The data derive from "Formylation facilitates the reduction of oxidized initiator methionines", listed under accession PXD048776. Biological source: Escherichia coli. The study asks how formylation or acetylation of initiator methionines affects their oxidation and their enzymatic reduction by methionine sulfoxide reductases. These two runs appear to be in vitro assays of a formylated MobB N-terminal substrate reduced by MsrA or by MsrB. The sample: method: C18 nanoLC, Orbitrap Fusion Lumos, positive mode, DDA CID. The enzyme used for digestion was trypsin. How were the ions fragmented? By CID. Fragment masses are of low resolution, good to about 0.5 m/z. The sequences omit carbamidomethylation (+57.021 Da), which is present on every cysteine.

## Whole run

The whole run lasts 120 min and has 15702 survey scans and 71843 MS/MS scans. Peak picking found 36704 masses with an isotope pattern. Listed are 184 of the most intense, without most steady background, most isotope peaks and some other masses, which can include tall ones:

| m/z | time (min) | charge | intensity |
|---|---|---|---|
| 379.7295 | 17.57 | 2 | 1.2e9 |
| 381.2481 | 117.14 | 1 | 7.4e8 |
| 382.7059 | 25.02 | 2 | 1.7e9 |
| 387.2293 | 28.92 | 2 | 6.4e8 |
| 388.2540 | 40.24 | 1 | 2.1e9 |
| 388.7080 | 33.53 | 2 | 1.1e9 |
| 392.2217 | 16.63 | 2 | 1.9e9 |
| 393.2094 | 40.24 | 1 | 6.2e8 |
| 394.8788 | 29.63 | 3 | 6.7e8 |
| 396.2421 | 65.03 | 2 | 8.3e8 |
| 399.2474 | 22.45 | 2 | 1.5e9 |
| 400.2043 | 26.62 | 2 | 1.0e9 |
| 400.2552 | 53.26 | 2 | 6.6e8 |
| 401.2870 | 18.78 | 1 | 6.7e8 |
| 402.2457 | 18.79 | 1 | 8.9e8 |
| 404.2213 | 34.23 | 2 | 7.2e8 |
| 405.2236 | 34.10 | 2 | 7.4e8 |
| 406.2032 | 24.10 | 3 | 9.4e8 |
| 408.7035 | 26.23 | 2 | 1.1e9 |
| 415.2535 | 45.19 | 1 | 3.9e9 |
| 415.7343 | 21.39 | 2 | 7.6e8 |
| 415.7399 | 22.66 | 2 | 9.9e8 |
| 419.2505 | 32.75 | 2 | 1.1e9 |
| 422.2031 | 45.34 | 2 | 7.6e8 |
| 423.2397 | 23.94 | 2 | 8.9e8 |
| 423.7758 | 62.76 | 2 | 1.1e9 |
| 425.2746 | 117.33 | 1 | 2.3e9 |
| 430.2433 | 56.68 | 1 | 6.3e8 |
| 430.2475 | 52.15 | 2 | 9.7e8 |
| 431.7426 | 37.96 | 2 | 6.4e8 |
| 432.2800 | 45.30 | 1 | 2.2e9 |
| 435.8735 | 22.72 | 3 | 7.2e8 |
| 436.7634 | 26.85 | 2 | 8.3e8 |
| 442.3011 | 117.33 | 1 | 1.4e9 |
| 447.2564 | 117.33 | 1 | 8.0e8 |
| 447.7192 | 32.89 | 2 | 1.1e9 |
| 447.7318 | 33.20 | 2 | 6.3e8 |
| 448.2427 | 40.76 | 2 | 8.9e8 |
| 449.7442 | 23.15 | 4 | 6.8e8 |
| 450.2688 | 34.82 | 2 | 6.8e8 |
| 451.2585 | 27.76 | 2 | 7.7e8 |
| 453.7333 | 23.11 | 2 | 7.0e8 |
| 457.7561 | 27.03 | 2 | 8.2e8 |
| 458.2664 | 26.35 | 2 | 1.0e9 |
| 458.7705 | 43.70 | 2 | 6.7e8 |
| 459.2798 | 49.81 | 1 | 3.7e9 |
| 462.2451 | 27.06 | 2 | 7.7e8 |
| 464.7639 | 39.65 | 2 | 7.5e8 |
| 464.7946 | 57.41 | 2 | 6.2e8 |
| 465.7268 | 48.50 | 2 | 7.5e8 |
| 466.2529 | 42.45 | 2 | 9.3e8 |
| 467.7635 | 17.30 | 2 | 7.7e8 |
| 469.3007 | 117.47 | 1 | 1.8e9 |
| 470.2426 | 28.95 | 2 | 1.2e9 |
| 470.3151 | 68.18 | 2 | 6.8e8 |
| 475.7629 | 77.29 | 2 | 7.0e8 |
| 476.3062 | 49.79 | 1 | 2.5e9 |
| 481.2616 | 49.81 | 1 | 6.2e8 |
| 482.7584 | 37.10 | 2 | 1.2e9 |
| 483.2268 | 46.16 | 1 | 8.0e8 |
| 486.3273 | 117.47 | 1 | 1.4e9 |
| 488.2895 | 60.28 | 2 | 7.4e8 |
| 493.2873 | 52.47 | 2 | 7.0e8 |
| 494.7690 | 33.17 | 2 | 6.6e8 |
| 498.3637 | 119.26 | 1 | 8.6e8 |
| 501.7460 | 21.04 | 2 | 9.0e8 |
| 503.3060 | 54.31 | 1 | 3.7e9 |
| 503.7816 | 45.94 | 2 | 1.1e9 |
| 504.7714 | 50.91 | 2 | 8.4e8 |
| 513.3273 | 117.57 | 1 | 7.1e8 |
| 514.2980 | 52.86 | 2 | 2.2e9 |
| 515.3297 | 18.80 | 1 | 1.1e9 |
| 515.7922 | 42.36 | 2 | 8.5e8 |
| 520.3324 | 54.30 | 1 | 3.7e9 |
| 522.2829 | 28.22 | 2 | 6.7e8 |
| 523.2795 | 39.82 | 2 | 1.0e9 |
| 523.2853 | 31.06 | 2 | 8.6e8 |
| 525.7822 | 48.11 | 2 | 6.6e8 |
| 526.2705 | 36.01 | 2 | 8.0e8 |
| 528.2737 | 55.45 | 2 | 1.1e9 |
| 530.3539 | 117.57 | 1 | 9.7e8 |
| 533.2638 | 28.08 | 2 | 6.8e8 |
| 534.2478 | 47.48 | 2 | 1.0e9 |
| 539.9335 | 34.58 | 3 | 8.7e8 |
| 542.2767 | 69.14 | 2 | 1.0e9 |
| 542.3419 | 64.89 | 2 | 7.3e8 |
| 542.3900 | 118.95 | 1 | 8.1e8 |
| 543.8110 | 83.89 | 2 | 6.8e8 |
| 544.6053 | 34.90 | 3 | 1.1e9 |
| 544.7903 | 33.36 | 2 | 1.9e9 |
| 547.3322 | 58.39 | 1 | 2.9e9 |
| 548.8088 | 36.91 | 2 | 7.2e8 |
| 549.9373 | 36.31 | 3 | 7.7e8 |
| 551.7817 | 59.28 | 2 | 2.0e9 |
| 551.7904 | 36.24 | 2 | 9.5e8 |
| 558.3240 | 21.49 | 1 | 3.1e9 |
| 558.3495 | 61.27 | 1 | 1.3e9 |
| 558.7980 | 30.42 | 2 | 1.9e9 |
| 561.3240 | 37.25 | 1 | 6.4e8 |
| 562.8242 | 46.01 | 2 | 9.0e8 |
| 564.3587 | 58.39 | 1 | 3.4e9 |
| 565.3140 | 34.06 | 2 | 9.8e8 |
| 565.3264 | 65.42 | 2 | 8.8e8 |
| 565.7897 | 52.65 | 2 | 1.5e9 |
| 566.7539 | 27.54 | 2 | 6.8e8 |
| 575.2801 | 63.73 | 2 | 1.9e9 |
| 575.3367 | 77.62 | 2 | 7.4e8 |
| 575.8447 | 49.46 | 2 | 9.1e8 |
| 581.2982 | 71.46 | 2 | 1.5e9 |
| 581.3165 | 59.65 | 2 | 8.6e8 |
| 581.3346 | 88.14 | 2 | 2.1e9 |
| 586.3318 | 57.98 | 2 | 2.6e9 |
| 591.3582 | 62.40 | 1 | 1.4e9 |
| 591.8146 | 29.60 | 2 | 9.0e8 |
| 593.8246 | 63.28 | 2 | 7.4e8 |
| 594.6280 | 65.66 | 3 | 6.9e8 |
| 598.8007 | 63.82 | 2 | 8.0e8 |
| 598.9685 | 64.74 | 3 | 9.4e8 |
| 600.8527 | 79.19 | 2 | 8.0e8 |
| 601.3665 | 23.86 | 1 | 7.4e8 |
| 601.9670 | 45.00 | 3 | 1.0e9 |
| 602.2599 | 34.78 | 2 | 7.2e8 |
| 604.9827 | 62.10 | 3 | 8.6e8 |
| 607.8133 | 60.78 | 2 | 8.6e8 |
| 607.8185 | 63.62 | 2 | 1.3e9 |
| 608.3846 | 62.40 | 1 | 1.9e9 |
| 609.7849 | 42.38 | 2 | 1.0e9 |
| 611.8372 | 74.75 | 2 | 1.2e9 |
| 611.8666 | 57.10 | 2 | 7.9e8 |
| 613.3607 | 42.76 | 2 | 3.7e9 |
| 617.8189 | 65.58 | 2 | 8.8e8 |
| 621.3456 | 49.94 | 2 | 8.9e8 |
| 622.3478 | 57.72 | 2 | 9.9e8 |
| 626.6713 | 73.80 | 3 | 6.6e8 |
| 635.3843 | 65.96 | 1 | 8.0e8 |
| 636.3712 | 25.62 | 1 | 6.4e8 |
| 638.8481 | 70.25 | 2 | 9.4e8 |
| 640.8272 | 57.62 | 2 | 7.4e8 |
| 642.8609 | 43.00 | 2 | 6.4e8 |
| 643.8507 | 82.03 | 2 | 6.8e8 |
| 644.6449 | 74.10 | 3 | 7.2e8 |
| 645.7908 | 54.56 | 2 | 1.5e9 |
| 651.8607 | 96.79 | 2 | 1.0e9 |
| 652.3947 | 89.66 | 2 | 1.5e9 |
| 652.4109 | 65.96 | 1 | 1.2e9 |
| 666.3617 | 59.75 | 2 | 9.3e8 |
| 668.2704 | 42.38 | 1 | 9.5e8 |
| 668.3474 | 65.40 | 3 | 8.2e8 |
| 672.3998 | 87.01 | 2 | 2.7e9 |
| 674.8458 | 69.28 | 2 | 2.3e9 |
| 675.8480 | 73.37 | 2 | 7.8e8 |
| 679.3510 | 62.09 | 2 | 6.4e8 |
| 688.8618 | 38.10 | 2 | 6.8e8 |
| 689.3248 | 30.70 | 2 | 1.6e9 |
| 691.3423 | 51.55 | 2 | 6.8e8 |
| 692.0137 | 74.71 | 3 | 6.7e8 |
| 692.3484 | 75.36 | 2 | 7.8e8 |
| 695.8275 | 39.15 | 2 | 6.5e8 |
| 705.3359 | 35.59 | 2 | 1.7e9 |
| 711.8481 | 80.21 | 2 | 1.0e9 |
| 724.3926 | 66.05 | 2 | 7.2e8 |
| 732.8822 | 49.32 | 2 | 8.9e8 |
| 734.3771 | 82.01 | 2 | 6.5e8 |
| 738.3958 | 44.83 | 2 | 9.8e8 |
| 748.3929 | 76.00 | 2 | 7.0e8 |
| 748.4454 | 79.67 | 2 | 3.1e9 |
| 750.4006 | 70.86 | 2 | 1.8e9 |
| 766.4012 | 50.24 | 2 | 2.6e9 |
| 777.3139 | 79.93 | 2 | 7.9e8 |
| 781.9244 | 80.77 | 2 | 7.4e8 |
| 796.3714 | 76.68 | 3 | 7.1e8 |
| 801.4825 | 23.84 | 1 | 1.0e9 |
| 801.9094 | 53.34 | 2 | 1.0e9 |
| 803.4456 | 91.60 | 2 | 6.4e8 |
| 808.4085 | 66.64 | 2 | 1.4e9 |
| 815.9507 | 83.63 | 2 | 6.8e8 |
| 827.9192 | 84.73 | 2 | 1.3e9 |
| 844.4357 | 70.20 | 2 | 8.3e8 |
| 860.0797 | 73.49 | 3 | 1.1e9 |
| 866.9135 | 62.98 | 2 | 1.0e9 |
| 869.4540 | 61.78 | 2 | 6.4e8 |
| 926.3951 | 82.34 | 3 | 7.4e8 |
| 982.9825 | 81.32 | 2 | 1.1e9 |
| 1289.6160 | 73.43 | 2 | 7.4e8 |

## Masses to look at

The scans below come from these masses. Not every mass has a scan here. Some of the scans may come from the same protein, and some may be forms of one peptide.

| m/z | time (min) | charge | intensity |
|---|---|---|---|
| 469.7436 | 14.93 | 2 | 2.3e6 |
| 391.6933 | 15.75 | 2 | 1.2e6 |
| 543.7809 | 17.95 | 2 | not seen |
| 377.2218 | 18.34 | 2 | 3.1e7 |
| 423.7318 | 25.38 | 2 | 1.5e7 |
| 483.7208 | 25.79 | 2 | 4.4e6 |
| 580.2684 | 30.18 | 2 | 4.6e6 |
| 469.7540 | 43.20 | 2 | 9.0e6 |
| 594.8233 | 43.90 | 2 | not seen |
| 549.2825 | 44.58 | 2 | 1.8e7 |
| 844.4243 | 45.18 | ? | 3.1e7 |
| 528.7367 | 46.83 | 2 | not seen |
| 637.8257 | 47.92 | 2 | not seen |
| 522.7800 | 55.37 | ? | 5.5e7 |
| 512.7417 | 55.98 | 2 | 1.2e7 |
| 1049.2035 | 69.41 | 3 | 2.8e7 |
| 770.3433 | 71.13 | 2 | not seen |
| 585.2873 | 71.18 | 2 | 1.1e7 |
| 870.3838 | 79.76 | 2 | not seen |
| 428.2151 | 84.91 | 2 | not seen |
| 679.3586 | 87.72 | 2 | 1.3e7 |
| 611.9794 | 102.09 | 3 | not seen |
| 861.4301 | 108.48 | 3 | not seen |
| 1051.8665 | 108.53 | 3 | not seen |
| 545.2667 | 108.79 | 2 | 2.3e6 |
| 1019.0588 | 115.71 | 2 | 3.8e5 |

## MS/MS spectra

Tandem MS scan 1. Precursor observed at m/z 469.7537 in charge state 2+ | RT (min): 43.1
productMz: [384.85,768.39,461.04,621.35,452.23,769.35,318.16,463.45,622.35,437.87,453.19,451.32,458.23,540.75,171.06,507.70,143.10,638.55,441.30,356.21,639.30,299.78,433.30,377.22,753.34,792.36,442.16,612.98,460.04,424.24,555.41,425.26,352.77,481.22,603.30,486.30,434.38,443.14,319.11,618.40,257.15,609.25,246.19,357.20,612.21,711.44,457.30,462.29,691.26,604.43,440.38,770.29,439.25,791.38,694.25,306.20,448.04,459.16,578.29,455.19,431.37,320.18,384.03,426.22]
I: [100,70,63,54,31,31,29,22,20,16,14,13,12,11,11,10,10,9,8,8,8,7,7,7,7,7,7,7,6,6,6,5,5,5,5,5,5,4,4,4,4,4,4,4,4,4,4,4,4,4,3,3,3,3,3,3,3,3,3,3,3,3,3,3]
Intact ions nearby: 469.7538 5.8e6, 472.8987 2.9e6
Identified fragments: 458.23 [y4]; 621.35 [y5 +Y]; 768.39 [y6 +M(ox)]; 384.85 [y6^2+]; 171.06 [b2 +GI]; 318.16 [b3 +M(ox)]; 481.22 [b4 +Y]; 578.29 [b5 +P]; 691.26 [b6 +L]; 792.36 [b7 +T]; 440.38 [y4-18]; 603.30 [y5-18]; 143.10 [a2]; 441.30 [y4-17 or y7^2+]; 461.04 [prec-18^2+]; 459.16 [y4 iso1]; 622.35 [y5 iso1]; 769.35 [y6 iso1]
Sequences that fit:
1. GIM(ox)YPLTK (prob. 0.99)

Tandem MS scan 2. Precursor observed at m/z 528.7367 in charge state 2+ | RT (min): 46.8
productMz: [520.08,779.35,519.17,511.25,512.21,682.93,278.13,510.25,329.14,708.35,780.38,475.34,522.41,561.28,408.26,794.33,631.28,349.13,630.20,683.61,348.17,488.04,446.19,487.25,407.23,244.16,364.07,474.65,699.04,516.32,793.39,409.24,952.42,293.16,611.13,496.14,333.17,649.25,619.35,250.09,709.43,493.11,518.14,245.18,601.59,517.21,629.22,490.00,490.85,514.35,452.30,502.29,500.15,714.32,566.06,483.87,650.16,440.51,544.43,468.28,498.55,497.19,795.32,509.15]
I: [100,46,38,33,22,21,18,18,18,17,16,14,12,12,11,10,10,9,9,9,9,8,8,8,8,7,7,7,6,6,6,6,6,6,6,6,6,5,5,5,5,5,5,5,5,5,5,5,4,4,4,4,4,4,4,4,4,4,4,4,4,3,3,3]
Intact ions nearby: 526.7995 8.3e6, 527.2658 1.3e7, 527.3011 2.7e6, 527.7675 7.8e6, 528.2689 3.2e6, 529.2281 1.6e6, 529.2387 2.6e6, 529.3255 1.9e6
Identified fragments: 333.17 [y3 +GEK]; 446.19 [y4 +L]; 561.28 [y5 +D]; 708.35 [y6 +F]; 779.35 [y7 +A]; 278.13 [b2 +NM(diox)]; 349.13 [b3 +A]; 496.14 [b4 +F]; 611.13 [b5 +D]; 250.09 [a2]; 520.08 [prec-18^2+]; 709.43 [y6 iso1]; 780.38 [y7 iso1]
Sequences that fit:
1. NM(diox)AFDLGEK (prob. 0.85)
2. something unlisted (prob. 0.15)

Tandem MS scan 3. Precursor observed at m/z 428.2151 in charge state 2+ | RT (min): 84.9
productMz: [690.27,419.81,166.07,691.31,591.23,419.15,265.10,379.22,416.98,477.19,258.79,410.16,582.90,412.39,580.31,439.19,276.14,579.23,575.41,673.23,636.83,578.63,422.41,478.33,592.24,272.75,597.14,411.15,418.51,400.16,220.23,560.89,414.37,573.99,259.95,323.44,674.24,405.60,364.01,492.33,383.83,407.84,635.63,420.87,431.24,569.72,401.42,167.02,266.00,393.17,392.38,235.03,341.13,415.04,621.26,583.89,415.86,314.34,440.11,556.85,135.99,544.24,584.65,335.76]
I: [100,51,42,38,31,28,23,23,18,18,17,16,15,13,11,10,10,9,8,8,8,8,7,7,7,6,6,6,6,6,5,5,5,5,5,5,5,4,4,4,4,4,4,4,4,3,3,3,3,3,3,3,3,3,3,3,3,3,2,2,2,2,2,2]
Identified fragments: 166.07 [y1 +F]; 265.10 [y2 +V]; 379.22 [y3 +N]; 492.33 [y4 +L]; 621.26 [y5 +E]; 235.03 [b2 +AY]; 477.19 [b4 +EL]; 591.23 [b5 +N]; 690.27 [b6 +V]; 673.23 [b6-17]; 419.15 [prec-18^2+]; 135.99 [imm. Y]; 478.33 [b4 iso1]; 592.24 [b5 iso1]; 674.24 [b6-17 iso1]; 691.31 [b6 iso1]
Sequences that fit:
1. AYELNVF (prob. 0.98)

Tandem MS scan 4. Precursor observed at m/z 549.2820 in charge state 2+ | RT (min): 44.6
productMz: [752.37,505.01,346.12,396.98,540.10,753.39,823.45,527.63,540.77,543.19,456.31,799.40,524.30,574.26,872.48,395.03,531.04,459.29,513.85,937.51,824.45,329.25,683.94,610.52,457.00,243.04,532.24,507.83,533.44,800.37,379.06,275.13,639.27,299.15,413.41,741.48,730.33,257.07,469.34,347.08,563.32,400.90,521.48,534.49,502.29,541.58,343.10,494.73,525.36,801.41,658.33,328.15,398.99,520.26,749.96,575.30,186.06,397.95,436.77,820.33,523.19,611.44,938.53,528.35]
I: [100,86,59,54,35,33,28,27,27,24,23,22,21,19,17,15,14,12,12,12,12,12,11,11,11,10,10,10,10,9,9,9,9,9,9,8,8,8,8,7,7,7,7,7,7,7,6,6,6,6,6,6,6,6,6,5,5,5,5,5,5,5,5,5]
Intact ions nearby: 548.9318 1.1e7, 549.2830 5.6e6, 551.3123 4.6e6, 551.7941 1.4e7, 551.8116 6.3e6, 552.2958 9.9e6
Identified fragments: 275.13 [y3 +NAA]; 346.12 [y4 +A]; 459.29 [y5 +I]; 574.26 [y6 +D]; 799.40 [y8 +PQ]; 299.15 [b3 +LGQ]; 524.30 [b5 +PQ]; 639.27 [b6 +D]; 752.37 [b7 +I]; 823.45 [b8 +A]; 937.51 [b9 +N]; 257.07 [y3-18]; 328.15 [y4-18]; 329.25 [y4-17]; 540.10 [prec-18^2+]; 525.36 [b5 iso1]; 575.30 [y6 iso1]; 753.39 [b7 iso1]; 800.37 [y8 iso1]; 824.45 [b8 iso1]; 938.53 [b9 iso1]
Sequences that fit:
1. LGQPQDIANAA (prob. 0.99)

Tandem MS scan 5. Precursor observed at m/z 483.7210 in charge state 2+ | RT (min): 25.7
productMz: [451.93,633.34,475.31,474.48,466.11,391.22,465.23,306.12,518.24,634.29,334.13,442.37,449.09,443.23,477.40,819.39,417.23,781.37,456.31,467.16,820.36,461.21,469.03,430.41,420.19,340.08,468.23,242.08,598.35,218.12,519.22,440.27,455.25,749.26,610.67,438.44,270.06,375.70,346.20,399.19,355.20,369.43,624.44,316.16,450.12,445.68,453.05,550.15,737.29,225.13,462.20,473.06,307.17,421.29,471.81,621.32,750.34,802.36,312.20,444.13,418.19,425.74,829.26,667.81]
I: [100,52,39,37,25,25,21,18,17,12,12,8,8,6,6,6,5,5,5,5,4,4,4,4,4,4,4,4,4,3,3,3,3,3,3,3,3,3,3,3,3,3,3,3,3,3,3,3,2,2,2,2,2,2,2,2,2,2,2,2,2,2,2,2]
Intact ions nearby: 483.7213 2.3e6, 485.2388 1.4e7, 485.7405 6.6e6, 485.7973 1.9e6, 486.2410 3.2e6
Identified fragments: 218.12 [y2 +AK]; 346.20 [y3 +Q]; 417.23 [y4 +A]; 518.24 [y5 +T]; 633.34 [y6 +D]; 819.39 [y7 +W]; 334.13 [b2 +M(ox)W]; 449.09 [b3 +D]; 550.15 [b4 +T]; 621.32 [b5 +A]; 749.26 [b6 +Q]; 820.36 [b7 +A]; 316.16 [b2-18]; 306.12 [a2]; 474.48 [prec-18^2+]; 418.19 [y4 iso1]; 450.12 [b3 iso1]; 519.22 [y5 iso1]; 634.29 [y6 iso1]
Sequences that fit:
1. M(ox)WDTAQAK (prob. 0.99)

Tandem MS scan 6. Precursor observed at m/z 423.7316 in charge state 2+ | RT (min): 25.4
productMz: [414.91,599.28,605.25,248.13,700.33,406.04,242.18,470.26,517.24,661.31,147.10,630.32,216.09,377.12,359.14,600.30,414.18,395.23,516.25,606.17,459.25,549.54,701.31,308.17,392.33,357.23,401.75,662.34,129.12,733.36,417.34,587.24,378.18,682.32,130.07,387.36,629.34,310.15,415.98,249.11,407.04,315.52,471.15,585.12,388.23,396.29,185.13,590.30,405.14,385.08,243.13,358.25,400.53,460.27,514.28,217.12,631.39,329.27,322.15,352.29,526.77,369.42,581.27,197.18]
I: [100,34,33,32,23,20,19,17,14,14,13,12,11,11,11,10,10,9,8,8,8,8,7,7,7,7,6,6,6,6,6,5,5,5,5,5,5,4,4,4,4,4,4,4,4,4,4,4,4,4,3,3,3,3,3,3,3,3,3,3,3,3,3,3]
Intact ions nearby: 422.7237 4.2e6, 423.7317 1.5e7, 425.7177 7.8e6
Identified fragments: 147.10 [y1 +Q]; 248.13 [y2 +T]; 377.12 [y3 +E]; 605.25 [y5 +DL]; 733.36 [y6 +K]; 242.18 [b2 +LK]; 357.23 [b3 +D]; 470.26 [b4 +L]; 599.28 [b5 +E]; 700.33 [b6 +T]; 359.14 [y3-18]; 587.24 [y5-18]; 581.27 [b5-18]; 682.32 [b6-18]; 329.27 [a3]; 414.91 [prec-18^2+]; 471.15 [b4 iso1]; 600.30 [b5 iso1]; 606.17 [y5 iso1]; 701.31 [b6 iso1]
Sequences that fit:
1. LKDLETQ (prob. 0.99)

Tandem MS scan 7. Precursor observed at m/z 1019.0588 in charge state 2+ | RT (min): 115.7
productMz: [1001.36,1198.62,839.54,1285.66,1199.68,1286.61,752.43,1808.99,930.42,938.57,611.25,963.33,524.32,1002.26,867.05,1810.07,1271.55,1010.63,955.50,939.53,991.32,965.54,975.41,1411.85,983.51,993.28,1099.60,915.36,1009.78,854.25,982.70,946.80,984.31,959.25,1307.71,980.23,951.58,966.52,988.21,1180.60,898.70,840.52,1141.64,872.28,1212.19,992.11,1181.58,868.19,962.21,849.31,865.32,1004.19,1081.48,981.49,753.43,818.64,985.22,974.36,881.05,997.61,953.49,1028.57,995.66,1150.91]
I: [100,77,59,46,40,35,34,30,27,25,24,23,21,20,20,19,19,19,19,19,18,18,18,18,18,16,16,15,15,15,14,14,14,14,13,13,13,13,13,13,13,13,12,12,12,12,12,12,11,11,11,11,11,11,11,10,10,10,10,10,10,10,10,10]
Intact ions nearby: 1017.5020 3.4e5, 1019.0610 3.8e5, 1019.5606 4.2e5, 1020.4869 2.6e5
Identified fragments: 752.43 [y7]; 839.54 [y8 +S]; 938.57 [y9 +V]; 1307.71 [y13]; 915.36 [b9]; 1028.57 [b10 +L]; 1099.60 [b11 +A]; 1198.62 [b12 +V]; 1285.66 [b13 +S]; 1808.99 [b18]; 1081.48 [b11-18]; 1180.60 [b12-18]; 753.43 [y7 iso1]; 840.52 [y8 iso1]; 939.53 [y9 iso1]; 1199.68 [b12 iso1]; 1286.61 [b13 iso1]; 1810.07 [b18 iso1]
Sequences that fit:
1. DATESIINALAVSDPLVVPL (prob. 0.90)

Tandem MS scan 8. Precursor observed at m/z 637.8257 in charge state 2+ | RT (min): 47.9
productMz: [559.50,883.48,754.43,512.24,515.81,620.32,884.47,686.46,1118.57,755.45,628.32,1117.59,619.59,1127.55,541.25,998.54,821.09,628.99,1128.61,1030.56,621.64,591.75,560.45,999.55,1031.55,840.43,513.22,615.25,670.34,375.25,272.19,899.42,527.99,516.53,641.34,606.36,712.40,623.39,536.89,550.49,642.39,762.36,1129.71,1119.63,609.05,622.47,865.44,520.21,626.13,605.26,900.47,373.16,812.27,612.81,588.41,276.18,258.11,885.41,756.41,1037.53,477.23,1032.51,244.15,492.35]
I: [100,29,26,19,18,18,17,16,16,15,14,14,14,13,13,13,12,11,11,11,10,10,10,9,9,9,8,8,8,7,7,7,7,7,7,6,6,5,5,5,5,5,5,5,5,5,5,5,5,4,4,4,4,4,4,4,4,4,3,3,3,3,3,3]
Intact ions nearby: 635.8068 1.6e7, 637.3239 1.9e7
Identified fragments: 276.18 [y2 +EK]; 375.25 [y3 +V]; 512.24 [y4 +H]; 641.34 [y5 +E]; 754.43 [y6 +I]; 883.48 [y7 +E]; 1030.56 [y8 +F]; 515.81 [y8^2+]; 1117.59 [y9 +S]; 559.50 [y9^2+]; 244.15 [b3 +GVS]; 520.21 [b5 +FE]; 762.36 [b7 +IE]; 899.42 [b8 +H]; 998.54 [b9 +V]; 1127.55 [b10 +E]; 258.11 [y2-18]; 623.39 [y5-18]; 865.44 [y7-18]; 373.16 [b4-18]; 615.25 [b6-18]; 492.35 [a5]; 628.32 [prec-18^2+]; 513.22 [y4 iso1]; 755.45 [y6 iso1]; 884.47 [y7 iso1]; 900.47 [b8 iso1]; 999.55 [b9 iso1]; 1031.55 [y8 iso1]; 1128.61 [b10 iso1]
Sequences that fit:
1. GVSFEIEHVEK as its M+1 isotope (prob. 0.90)

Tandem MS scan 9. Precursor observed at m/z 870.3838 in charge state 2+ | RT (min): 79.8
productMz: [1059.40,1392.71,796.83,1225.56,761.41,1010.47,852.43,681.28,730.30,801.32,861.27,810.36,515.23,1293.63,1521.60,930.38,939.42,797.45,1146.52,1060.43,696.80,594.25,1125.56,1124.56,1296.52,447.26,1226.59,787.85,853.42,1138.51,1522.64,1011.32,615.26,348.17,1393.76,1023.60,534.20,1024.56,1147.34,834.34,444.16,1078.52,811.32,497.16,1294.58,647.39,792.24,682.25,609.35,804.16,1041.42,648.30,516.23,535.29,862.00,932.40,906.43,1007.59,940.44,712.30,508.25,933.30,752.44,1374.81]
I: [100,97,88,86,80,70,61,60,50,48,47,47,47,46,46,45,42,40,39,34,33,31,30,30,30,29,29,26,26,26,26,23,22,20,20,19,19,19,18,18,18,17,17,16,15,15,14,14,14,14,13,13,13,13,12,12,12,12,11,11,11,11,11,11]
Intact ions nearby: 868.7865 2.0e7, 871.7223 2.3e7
Identified fragments: 348.17 [y3 +EAE]; 447.26 [y4 +V]; 594.25 [y5 +F]; 681.28 [y6 +S]; 810.36 [y7 +E]; 939.42 [y8 +E]; 1010.47 [y9 +A]; 1138.51 [y10 +Q]; 1225.56 [y11 +S]; 1296.52 [y12 +A]; 444.16 [b4]; 515.23 [b5 +A]; 730.30 [b7 +SQ]; 801.32 [b8 +A]; 930.38 [b9 +E]; 1059.40 [b10 +E]; 1146.52 [b11 +S]; 1293.63 [b12 +F]; 1392.71 [b13 +V]; 1521.60 [b14 +E]; 792.24 [y7-18]; 497.16 [b5-18]; 712.30 [b7-18]; 1041.42 [b10-18]; 861.27 [prec-18^2+]; 516.23 [b5 iso1]; 682.25 [y6 iso1]; 811.32 [y7 iso1]; 940.44 [y8 iso1]; 1011.32 [y9 iso1]; 1060.43 [b10 iso1]; 1147.34 [b11 iso1]; 1226.59 [y11 iso1]; 1294.58 [b12 iso1]; 1393.76 [b13 iso1]; 1522.64 [b14 iso1]
Sequences that fit:
1. SQDLASQAEESFVEAE (prob. 0.99)

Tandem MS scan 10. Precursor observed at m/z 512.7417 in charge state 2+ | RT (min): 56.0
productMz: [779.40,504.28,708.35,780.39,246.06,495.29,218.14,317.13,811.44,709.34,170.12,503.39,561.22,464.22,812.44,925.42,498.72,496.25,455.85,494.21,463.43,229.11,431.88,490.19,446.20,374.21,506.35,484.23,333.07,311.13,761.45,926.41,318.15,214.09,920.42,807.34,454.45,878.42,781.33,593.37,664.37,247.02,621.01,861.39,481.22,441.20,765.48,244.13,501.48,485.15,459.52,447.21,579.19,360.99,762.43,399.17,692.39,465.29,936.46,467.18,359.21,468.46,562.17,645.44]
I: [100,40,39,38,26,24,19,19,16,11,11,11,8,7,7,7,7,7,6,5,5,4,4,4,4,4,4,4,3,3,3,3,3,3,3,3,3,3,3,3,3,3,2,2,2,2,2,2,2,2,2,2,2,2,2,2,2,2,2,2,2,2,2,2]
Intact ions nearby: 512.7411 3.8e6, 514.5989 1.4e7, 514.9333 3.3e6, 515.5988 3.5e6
Compared with scan 2, the neutral mass is about 31.99 Da lighter. Recurring here: scan 2's y6 and y7. Shifted by that mass: scan 2's b2 to 246.06, b3 to 317.13, b4 to 464.22, b5 to 579.19.
Identified fragments: 708.35 [y6]; 779.40 [y7 +A]; 246.06 [b2 +NM]; 317.13 [b3 +A]; 464.22 [b4 +F]; 579.19 [b5 +D]; 692.39 [b6 +L]; 878.42 [b8 +GE]; 761.45 [y7-18]; 229.11 [b2-17]; 861.39 [b8-17]; 218.14 [a2]; 561.22 [y5 or b5-18]; 503.39 [prec-18^2+]; 465.29 [b4 iso1]; 709.34 [y6 iso1]; 780.39 [y7 iso1]
Sequences that fit:
1. NMAFDLGEK (prob. 0.99)

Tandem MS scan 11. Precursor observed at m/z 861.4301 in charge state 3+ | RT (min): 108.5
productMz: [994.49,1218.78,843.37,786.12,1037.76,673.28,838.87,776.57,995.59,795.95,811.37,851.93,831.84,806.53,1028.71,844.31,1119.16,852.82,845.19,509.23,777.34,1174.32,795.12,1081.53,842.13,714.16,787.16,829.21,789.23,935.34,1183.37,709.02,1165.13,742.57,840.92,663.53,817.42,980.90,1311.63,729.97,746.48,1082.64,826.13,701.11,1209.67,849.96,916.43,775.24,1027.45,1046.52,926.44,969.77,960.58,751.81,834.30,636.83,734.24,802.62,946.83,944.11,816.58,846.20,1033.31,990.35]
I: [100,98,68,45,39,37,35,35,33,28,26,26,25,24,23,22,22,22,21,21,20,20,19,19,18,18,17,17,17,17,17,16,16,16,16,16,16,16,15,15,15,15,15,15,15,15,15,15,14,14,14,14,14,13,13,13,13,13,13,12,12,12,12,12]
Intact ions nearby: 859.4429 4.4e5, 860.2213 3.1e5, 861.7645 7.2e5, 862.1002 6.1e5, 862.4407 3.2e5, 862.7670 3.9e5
Identified fragments: 509.23 [y4]; 994.49 [y8]; 1081.53 [y9 +S]; 1311.63 [y11 +ET]; 673.28 [b6]; 701.11 [b12^2+]; 795.12 [b14^2+ +TS]; 843.37 [b15^2+ +P]; 980.90 [b17^2+ +QF]; 1037.76 [b18^2+ +I]; 1119.16 [b19^2+ +Y]; 1183.37 [b20^2+ +Q]; 1218.78 [b21^2+ +A]; 1027.45 [b9-18]; 786.12 [b14-18^2+]; 995.59 [y8 iso1]; 1082.64 [y9 iso1]
Sequences that fit:
1. ELNSTQPFQLLETSPQFIYQAQ (prob. 0.60)
2. something unlisted (prob. 0.40)

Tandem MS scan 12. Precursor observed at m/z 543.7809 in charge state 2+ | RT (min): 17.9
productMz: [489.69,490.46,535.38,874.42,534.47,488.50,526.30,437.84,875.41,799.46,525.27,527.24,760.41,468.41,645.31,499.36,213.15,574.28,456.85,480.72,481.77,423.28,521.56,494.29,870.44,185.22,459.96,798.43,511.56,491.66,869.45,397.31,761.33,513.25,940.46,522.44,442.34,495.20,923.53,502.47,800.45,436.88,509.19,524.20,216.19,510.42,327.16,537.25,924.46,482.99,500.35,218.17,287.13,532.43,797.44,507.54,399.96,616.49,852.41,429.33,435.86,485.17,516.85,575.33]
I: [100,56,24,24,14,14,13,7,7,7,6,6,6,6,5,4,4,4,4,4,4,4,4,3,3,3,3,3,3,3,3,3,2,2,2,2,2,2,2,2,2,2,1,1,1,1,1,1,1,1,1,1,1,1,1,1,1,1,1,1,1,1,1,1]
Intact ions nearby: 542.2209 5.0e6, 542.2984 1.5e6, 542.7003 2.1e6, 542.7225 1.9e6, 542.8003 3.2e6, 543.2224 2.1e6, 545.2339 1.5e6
Identified fragments: 574.28 [y5]; 645.31 [y6 +A]; 760.41 [y7 +D]; 874.42 [y8 +N]; 437.84 [y8^2+]; 494.29 [y9^2+ +L]; 213.15 [b2 +VL]; 513.25 [b5 +NDA]; 869.45 [b8 +NNQ]; 185.22 [a2]; 534.47 [prec-18^2+]; 575.33 [y5 iso1]; 761.33 [y7 iso1]; 875.41 [y8 iso1]
Sequences that fit:
1. VLNDANNQAK (prob. 0.99)

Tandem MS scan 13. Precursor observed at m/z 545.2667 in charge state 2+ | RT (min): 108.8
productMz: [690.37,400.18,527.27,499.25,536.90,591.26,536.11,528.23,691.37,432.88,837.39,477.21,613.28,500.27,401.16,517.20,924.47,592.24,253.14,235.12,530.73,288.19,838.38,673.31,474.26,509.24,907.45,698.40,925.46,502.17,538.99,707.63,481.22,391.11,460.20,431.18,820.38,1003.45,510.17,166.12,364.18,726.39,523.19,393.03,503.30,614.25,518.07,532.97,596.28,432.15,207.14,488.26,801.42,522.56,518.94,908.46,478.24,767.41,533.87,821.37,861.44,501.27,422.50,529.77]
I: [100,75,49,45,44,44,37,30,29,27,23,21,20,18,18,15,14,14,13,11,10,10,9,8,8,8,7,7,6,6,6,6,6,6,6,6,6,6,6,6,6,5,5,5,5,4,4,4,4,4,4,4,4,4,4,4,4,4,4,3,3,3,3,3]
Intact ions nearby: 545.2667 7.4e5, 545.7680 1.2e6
Against scan 3, the neutral mass is about 234.10 Da heavier. Recurring here: scan 3's b2, b4, b5, b6 and y1. Moved by the same mass: scan 3's y2 to 499.25 (y4 here), y3 to 613.28 (y5 here), y4 to 726.39 (y6 here).
Identified fragments: 166.12 [y1 +F]; 253.14 [y2 +S]; 400.18 [y3 +F]; 499.25 [y4 +V]; 613.28 [y5 +N]; 726.39 [y6 +L]; 235.12 [b2 +AY]; 364.18 [b3 +E]; 477.21 [b4 +L]; 591.26 [b5 +N]; 690.37 [b6 +V]; 837.39 [b7 +F]; 924.47 [b8 +S]; 481.22 [y4-18]; 596.28 [y5-17]; 673.31 [b6-17]; 820.38 [b7-17]; 907.45 [b8-17]; 207.14 [a2]; 536.11 [prec-18^2+]; 401.16 [y3 iso1]; 478.24 [b4 iso1]; 500.27 [y4 iso1]; 592.24 [b5 iso1]; 614.25 [y5 iso1]; 691.37 [b6 iso1]; 821.37 [b7-17 iso1]; 908.46 [b8-17 iso1]; 925.46 [b8 iso1]
Sequences that fit:
1. AYELNVFSF (prob. 0.99)

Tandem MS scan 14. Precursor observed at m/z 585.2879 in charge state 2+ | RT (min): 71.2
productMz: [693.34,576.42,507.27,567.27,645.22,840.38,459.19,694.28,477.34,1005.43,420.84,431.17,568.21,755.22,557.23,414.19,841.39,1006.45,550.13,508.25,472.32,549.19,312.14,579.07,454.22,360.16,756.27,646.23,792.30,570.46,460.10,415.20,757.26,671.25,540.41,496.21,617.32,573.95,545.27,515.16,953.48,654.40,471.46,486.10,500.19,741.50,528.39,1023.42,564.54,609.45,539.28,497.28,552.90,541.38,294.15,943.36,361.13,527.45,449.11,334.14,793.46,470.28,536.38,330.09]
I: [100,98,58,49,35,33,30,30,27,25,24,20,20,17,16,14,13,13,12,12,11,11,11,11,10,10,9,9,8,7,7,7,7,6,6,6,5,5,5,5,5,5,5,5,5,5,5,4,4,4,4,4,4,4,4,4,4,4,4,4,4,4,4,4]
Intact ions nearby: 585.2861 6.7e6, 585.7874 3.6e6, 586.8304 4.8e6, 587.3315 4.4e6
Identified fragments: 360.16 [y3 +NVK]; 507.27 [y4 +M(ox)]; 693.34 [y5 +W]; 840.38 [y6 +F]; 420.84 [y6^2+]; 953.48 [y7 +L]; 330.09 [b3 +ESL]; 312.14 [b3-18]; 459.19 [b4-18]; 645.22 [b5-18]; 792.30 [b6-18]; 1005.43 [b8-18]; 477.34 [b4 or y7^2+]; 576.42 [prec-18^2+]; 460.10 [b4-18 iso1]; 508.25 [y4 iso1]; 646.23 [b5-18 iso1]; 694.28 [y5 iso1]; 793.46 [b6-18 iso1]; 841.39 [y6 iso1]
Sequences that fit:
1. ESLFWM(ox)NVK (prob. 0.99)

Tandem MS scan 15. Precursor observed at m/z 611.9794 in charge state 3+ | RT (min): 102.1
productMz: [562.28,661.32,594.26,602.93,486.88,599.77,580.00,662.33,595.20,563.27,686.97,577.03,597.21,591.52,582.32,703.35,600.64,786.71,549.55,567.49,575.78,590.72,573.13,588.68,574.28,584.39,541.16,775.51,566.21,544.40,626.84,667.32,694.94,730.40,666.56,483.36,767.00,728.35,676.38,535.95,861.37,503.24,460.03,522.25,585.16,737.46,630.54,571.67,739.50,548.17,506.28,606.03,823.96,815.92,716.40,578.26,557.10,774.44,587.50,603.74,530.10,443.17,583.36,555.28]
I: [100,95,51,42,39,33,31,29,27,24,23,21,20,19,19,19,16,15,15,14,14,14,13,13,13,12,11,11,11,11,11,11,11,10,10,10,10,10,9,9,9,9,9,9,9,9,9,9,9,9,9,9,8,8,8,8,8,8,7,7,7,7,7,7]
Identified fragments: 503.24 [y4]; 703.35 [y6 +EA]; 774.44 [y7 +A]; 626.84 [y11^2+]; 676.38 [y12^2+ +V]; 483.36 [b5]; 582.32 [b6 +V]; 666.56 [b13^2+]; 730.40 [b14^2+ +Q]; 583.36 [b6 iso1]
Sequences that fit:
1. GLLQAVDDFTAEAQLDK (prob. 0.90)

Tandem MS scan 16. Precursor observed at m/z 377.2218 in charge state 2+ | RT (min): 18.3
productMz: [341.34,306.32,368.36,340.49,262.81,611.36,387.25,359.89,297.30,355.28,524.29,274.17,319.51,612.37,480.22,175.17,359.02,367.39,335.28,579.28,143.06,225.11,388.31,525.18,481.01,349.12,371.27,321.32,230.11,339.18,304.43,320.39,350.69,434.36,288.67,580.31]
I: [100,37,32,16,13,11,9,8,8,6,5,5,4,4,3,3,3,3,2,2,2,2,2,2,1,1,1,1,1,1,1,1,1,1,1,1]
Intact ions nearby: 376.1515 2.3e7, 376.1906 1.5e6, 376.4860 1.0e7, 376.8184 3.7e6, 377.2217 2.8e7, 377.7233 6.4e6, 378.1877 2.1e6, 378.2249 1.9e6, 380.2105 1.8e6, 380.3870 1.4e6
Identified fragments: 175.17 [y1 +R]; 274.17 [y2 +V]; 387.25 [y3 +L]; 524.29 [y4 +H]; 262.81 [y4^2+]; 611.36 [y5 +S]; 306.32 [y5^2+]; 143.06 [b2 +AA]; 480.22 [b5 +SHL]; 579.28 [b6 +V]; 297.30 [y5-18^2+]; 368.36 [prec-18^2+]; 388.31 [y3 iso1]; 525.18 [y4 iso1]; 580.31 [b6 iso1]; 612.37 [y5 iso1]
Sequences that fit:
1. AASHLVR (prob. 0.99)

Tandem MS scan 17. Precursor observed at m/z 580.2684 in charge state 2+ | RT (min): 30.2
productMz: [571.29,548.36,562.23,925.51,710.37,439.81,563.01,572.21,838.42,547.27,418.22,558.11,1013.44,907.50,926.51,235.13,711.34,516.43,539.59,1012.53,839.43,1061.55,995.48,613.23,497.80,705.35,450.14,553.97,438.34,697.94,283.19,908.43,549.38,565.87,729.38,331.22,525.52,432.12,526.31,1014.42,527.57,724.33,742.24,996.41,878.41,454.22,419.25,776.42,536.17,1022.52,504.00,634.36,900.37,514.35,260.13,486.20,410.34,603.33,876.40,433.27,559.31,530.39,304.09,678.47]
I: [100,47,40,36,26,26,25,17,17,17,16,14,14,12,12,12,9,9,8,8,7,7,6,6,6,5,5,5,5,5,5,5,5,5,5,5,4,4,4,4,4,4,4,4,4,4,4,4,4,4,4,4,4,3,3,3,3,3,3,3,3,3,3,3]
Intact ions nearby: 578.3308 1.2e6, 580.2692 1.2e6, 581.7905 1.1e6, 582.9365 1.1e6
Identified fragments: 260.13 [y2 +LK]; 331.22 [y3 +A]; 418.22 [y4 +S]; 547.27 [y5 +E]; 710.37 [y6 +Y]; 838.42 [y7 +Q]; 925.51 [y8 +S]; 1012.53 [y9 +S]; 235.13 [b2 +M(ox)S]; 450.14 [b4 +SQ]; 613.23 [b5 +Y]; 742.24 [b6 +E]; 900.37 [b8 +SA]; 1013.44 [b9 +L]; 530.39 [y5-17]; 907.50 [y8-18]; 304.09 [b3-18]; 432.12 [b4-18]; 724.33 [b6-18]; 571.29 [prec-18^2+]; 419.25 [y4 iso1]; 711.34 [y6 iso1]; 839.43 [y7 iso1]; 926.51 [y8 iso1]; 1014.42 [b9 iso1]
Sequences that fit:
1. M(ox)SSQYESALK (prob. 0.99)

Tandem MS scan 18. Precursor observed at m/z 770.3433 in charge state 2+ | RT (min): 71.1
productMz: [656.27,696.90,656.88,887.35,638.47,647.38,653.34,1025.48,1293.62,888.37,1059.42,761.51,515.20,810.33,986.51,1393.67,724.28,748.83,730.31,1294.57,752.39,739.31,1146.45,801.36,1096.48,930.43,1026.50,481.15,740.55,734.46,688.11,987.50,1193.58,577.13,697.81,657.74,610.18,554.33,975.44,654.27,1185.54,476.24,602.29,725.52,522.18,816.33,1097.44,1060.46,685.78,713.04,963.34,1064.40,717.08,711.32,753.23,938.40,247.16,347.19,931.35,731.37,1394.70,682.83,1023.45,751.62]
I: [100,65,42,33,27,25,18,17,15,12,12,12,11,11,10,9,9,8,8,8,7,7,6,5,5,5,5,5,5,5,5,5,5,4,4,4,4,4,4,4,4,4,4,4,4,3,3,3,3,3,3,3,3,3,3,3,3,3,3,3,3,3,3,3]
Against scan 9, the neutral mass is about 200.08 Da lighter. Shared peaks include that scan's b5, b7, b8, b9, b10, b11 and b12. Moved by the same mass: scan 9's y4 to 247.16 (y2 here), y6 to 481.15 (y4 here), y7 to 610.18 (y5 here), y8 to 739.31 (y6 here), y9 to 810.33 (y7 here).
Identified fragments: 247.16 [y2 +VE]; 481.15 [y4 +SF]; 610.18 [y5 +E]; 739.31 [y6 +E]; 810.33 [y7 +A]; 938.40 [y8 +Q]; 1025.48 [y9 +S]; 1096.48 [y10 +A]; 515.20 [b5]; 602.29 [b6 +S]; 730.31 [b7 +Q]; 801.36 [b8 +A]; 930.43 [b9 +E]; 1059.42 [b10 +E]; 1146.45 [b11 +S]; 1293.62 [b12 +F]; 761.51 [prec-18^2+]; 731.37 [b7 iso1]; 931.35 [b9 iso1]; 1026.50 [y9 iso1]; 1060.46 [b10 iso1]; 1097.44 [y10 iso1]; 1294.57 [b12 iso1]
Sequences that fit:
1. SQDLASQAEESFVE (prob. 0.99)

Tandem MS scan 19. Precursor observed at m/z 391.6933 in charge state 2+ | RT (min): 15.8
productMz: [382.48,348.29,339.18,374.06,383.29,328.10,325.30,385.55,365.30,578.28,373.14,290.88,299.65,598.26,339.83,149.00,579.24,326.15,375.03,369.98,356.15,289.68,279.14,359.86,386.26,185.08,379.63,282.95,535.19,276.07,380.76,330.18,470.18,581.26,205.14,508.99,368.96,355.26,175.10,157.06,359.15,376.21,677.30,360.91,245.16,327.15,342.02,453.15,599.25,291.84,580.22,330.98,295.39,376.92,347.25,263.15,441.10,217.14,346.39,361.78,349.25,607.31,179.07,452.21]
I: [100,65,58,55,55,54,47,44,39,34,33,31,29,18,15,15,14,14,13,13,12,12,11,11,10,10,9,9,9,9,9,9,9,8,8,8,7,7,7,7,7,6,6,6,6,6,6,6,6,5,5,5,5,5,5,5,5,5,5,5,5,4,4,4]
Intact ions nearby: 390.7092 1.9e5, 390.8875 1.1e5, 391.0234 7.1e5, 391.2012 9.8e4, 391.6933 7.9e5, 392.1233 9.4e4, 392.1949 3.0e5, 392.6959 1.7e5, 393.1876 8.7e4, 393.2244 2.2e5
Identified fragments: 205.14 [y2 +VS]; 470.18 [y4 +QH]; 598.26 [y5 +Q]; 299.65 [y5^2+]; 348.29 [y6^2+ +P]; 185.08 [b2 +SP]; 441.10 [b4 +QQ]; 578.28 [b5 +H]; 452.21 [y4-18]; 581.26 [y5-17]; 157.06 [a2]; 339.18 [b6^2+ or y6-18^2+]; 382.48 [prec-18^2+]; 579.24 [b5 iso1]; 599.25 [y5 iso1]
Sequences that fit:
1. SPQQHVS (prob. 0.99)

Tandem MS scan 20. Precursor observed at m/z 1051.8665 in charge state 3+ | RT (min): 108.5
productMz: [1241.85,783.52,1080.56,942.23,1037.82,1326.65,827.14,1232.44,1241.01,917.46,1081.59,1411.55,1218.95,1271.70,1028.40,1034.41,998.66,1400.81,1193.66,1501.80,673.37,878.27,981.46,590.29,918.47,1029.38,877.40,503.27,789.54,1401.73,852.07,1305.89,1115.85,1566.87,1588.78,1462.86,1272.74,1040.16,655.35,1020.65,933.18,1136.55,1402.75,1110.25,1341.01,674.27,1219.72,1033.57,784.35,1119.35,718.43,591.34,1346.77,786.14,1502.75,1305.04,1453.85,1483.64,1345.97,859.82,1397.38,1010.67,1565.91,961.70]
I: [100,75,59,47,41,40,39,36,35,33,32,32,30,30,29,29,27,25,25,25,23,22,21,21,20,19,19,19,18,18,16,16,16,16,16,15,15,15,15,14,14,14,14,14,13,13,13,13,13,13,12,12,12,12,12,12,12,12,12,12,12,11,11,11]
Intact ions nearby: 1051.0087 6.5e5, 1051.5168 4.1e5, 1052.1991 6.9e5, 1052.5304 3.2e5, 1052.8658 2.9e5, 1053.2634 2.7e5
Identified fragments: 503.27 [y5]; 590.29 [y6 +S]; 718.43 [y7 +Q]; 789.54 [y8 +A]; 1080.56 [y10 +YQ]; 1193.66 [y11 +I]; 1565.91 [y14 +PQF]; 783.52 [y14^2+]; 827.14 [y15^2+ +S]; 877.40 [y16^2+ +T]; 942.23 [y17^2+ +E]; 998.66 [y18^2+ +L]; 1241.01 [y22^2+]; 673.37 [b6]; 1271.70 [b11]; 1400.81 [b12 +E]; 1501.80 [b13 +T]; 1588.78 [b14 +S]; 1037.82 [b18^2+]; 1218.95 [b21^2+ +YQA]; 1326.65 [b23^2+ +QS]; 1411.55 [b25^2+ +GL]; 655.35 [b6-18]; 786.14 [b14-18^2+]; 917.46 [y9 or b8]; 1110.25 [b19-18^2+ or y20-18^2+]; 1119.35 [y20^2+ or b19^2+]; 1081.59 [y10 iso1]; 1272.74 [b11 iso1]; 1401.73 [b12 iso1]; 1502.75 [b13 iso1]
Sequences that fit:
1. ELNSTQPFQLLETSPQFIYQAQSGLTGR (prob. 0.99)

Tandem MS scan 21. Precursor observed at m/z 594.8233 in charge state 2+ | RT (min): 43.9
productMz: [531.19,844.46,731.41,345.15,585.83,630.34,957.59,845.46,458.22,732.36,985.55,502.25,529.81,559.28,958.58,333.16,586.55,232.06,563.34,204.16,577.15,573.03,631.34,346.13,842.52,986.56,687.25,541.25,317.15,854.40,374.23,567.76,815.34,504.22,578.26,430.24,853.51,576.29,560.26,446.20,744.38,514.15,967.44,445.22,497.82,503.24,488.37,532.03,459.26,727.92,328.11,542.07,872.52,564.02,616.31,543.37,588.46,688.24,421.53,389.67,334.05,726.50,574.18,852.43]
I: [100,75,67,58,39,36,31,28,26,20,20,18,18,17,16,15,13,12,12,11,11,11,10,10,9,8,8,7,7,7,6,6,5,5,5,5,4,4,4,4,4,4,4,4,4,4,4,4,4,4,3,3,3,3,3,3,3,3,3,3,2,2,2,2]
Identified fragments: 204.16 [y2 +GK]; 374.23 [y4 +GI]; 445.22 [y5 +A]; 502.25 [y6 +G]; 630.34 [y8 +GA]; 731.41 [y9 +T]; 844.46 [y10 +I]; 957.59 [y11 +I]; 232.06 [b2 +CA]; 345.15 [b3 +I]; 458.22 [b4 +I]; 559.28 [b5 +T]; 616.31 [b6 +G]; 687.25 [b7 +A]; 744.38 [b8 +G]; 815.34 [b9 +A]; 872.52 [b10 +G]; 985.55 [b11 +I]; 541.25 [b5-18]; 854.40 [b10-18]; 967.44 [b11-18]; 430.24 [a4]; 531.19 [a5]; 585.83 [prec-18^2+]; 459.26 [b4 iso1]; 503.24 [y6 iso1]; 542.07 [b5-18 iso1]; 560.26 [b5 iso1]; 631.34 [y8 iso1]; 688.24 [b7 iso1]; 732.36 [y9 iso1]; 845.46 [y10 iso1]; 958.58 [y11 iso1]; 986.56 [b11 iso1]
Sequences that fit:
1. CAIITGAGAGIGK (prob. 0.99)

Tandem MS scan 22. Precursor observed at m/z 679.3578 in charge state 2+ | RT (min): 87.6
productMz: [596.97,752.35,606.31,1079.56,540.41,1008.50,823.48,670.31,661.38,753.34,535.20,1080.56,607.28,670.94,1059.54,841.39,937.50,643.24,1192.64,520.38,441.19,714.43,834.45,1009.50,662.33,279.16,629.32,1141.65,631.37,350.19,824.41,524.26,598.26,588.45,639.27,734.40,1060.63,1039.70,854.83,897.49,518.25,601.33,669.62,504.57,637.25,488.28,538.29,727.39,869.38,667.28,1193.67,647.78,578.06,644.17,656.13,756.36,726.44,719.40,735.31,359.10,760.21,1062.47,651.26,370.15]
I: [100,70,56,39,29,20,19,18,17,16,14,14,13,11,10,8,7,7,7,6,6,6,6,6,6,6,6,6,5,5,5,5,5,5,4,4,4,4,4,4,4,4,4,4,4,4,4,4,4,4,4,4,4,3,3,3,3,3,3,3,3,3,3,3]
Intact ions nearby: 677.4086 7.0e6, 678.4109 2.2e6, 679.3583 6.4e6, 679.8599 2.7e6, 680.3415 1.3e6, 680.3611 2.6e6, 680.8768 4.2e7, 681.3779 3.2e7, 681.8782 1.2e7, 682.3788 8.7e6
Against scan 4, this peptide measures about 260.15 Da heavier. Shared peaks include scan 4's b5, b6, b7, b8 and b9. Moved by the same mass: that scan's y3 to 535.20 (y5 here), y4 to 606.31 (y6 here), y5 to 719.40 (y7 here), y6 to 834.45 (y8 here), y8 to 1059.54 (y10 here).
Identified fragments: 279.16 [y2 +LF]; 350.19 [y3 +A]; 535.20 [y5 +NA]; 606.31 [y6 +A]; 719.40 [y7 +I]; 834.45 [y8 +D]; 1059.54 [y10 +PQ]; 524.26 [b5]; 639.27 [b6 +D]; 752.35 [b7 +I]; 823.48 [b8 +A]; 937.50 [b9 +N]; 1008.50 [b10 +A]; 1079.56 [b11 +A]; 1192.64 [b12 +L]; 518.25 [y5-17]; 734.40 [b7-18]; 1062.47 [b11-17]; 670.31 [prec-18^2+]; 607.28 [y6 iso1]; 753.34 [b7 iso1]; 824.41 [b8 iso1]; 1009.50 [b10 iso1]; 1060.63 [y10 iso1]; 1080.56 [b11 iso1]; 1193.67 [b12 iso1]
Sequences that fit:
1. LGQPQDIANAALF (prob. 0.99)

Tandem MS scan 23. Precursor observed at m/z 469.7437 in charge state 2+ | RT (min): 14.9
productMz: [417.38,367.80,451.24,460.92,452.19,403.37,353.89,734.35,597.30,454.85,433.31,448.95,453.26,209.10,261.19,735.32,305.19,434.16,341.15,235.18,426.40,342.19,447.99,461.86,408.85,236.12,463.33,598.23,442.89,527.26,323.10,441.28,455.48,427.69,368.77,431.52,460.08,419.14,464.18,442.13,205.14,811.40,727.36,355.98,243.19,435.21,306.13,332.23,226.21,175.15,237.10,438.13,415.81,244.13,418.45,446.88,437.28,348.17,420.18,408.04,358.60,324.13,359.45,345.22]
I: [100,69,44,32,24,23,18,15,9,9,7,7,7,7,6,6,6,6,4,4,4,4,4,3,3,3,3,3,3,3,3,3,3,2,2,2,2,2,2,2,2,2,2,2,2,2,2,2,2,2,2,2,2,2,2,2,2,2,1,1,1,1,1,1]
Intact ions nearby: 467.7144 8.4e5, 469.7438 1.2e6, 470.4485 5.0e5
Compared with scan 19, the neutral mass is about 156.10 Da heavier. Recurring here: scan 19's y2. Moved by the same mass: that scan's b2 to 341.15 (b3 here), b4 to 597.30 (b5 here), b5 to 734.35 (b6 here).
Identified fragments: 205.14 [y2 +VS]; 341.15 [b3 +RSP]; 597.30 [b5 +QQ]; 734.35 [b6 +H]; 367.80 [b6^2+]; 417.38 [b7^2+ +V]; 323.10 [b3-18]; 451.24 [b4-18]; 441.28 [a4]; 460.92 [prec-18^2+]; 735.32 [b6 iso1]
Sequences that fit:
1. RSPQQHVS (prob. 0.95)

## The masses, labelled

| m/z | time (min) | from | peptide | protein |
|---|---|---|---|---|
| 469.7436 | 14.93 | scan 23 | RSPQQHVS | lgt |
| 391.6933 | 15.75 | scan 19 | SPQQHVS | lgt |
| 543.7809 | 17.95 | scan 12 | VLNDANNQAK | mglB |
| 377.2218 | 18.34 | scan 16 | AASHLVR | hdhA |
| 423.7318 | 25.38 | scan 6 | LKDLETQ | rpsB |
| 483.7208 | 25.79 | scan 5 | M(ox)WDTAQAK | mglB |
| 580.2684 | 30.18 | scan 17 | M(ox)SSQYESALK | secY |
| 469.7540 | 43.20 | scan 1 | GIM(ox)YPLTK | yidC |
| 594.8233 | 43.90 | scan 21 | CAIITGAGAGIGK | hdhA |
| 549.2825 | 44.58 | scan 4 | LGQPQDIANAA | hdhA |
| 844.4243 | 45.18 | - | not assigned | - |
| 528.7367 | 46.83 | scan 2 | NM(diox)AFDLGEK | hdhA |
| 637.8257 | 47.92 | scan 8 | GVSFEIEHVEK as its M+1 isotope | sspA |
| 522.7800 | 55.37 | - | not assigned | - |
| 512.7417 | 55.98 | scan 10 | NMAFDLGEK | hdhA |
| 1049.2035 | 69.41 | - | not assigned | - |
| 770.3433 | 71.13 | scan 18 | SQDLASQAEESFVE | rpsB |
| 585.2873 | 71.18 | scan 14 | ESLFWM(ox)NVK | fimC (or a close relative) |
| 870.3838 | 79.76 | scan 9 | SQDLASQAEESFVEAE | rpsB |
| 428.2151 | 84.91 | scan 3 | AYELNVF | hdhA |
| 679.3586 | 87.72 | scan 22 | LGQPQDIANAALF | hdhA |
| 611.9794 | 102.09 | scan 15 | GLLQAVDDFTAEAQLDK | yejK |
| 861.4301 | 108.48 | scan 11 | ELNSTQPFQLLETSPQFIYQAQ (uncertain) | yidC, if the peptide is right |
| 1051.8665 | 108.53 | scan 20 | ELNSTQPFQLLETSPQFIYQAQSGLTGR | yidC |
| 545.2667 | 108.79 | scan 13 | AYELNVFSF | hdhA |
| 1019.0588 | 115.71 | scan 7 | DATESIINALAVSDPLVVPL | yfdH |

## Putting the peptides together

- Scans 1 and 20: 2 peptides of Membrane protein insertase YidC (yidC, P65625). These scans cover residues 90-117 and 367-374 of its 548 residues. Scan 11 may belong here too.
- Scans 2, 3, 4, 10, 13, 16, 21 and 22: 7 peptides of 7alpha-hydroxysteroid dehydrogenase (hdhA, P0AET9). These scans cover residues 13-25, 114-122, 165-180 and 218-230 of its 255 residues.
- Scans 5 and 12: 2 peptides of D-galactose/methyl-galactoside binding periplasmic protein MglB (mglB, P0AEE5). These scans cover residues 205-212 and 277-286 of its 332 residues.
- Scans 6, 9 and 18: 3 peptides of Small ribosomal subunit protein uS2 (rpsB, P0A7V2). These scans cover residues 114-120 and 226-241 of its 241 residues.
- Scans 19 and 23: 2 peptides of Phosphatidylglycerol--prolipoprotein diacylglyceryl transferase (lgt, P60956). These scans cover residues 284-291 of its 291 residues.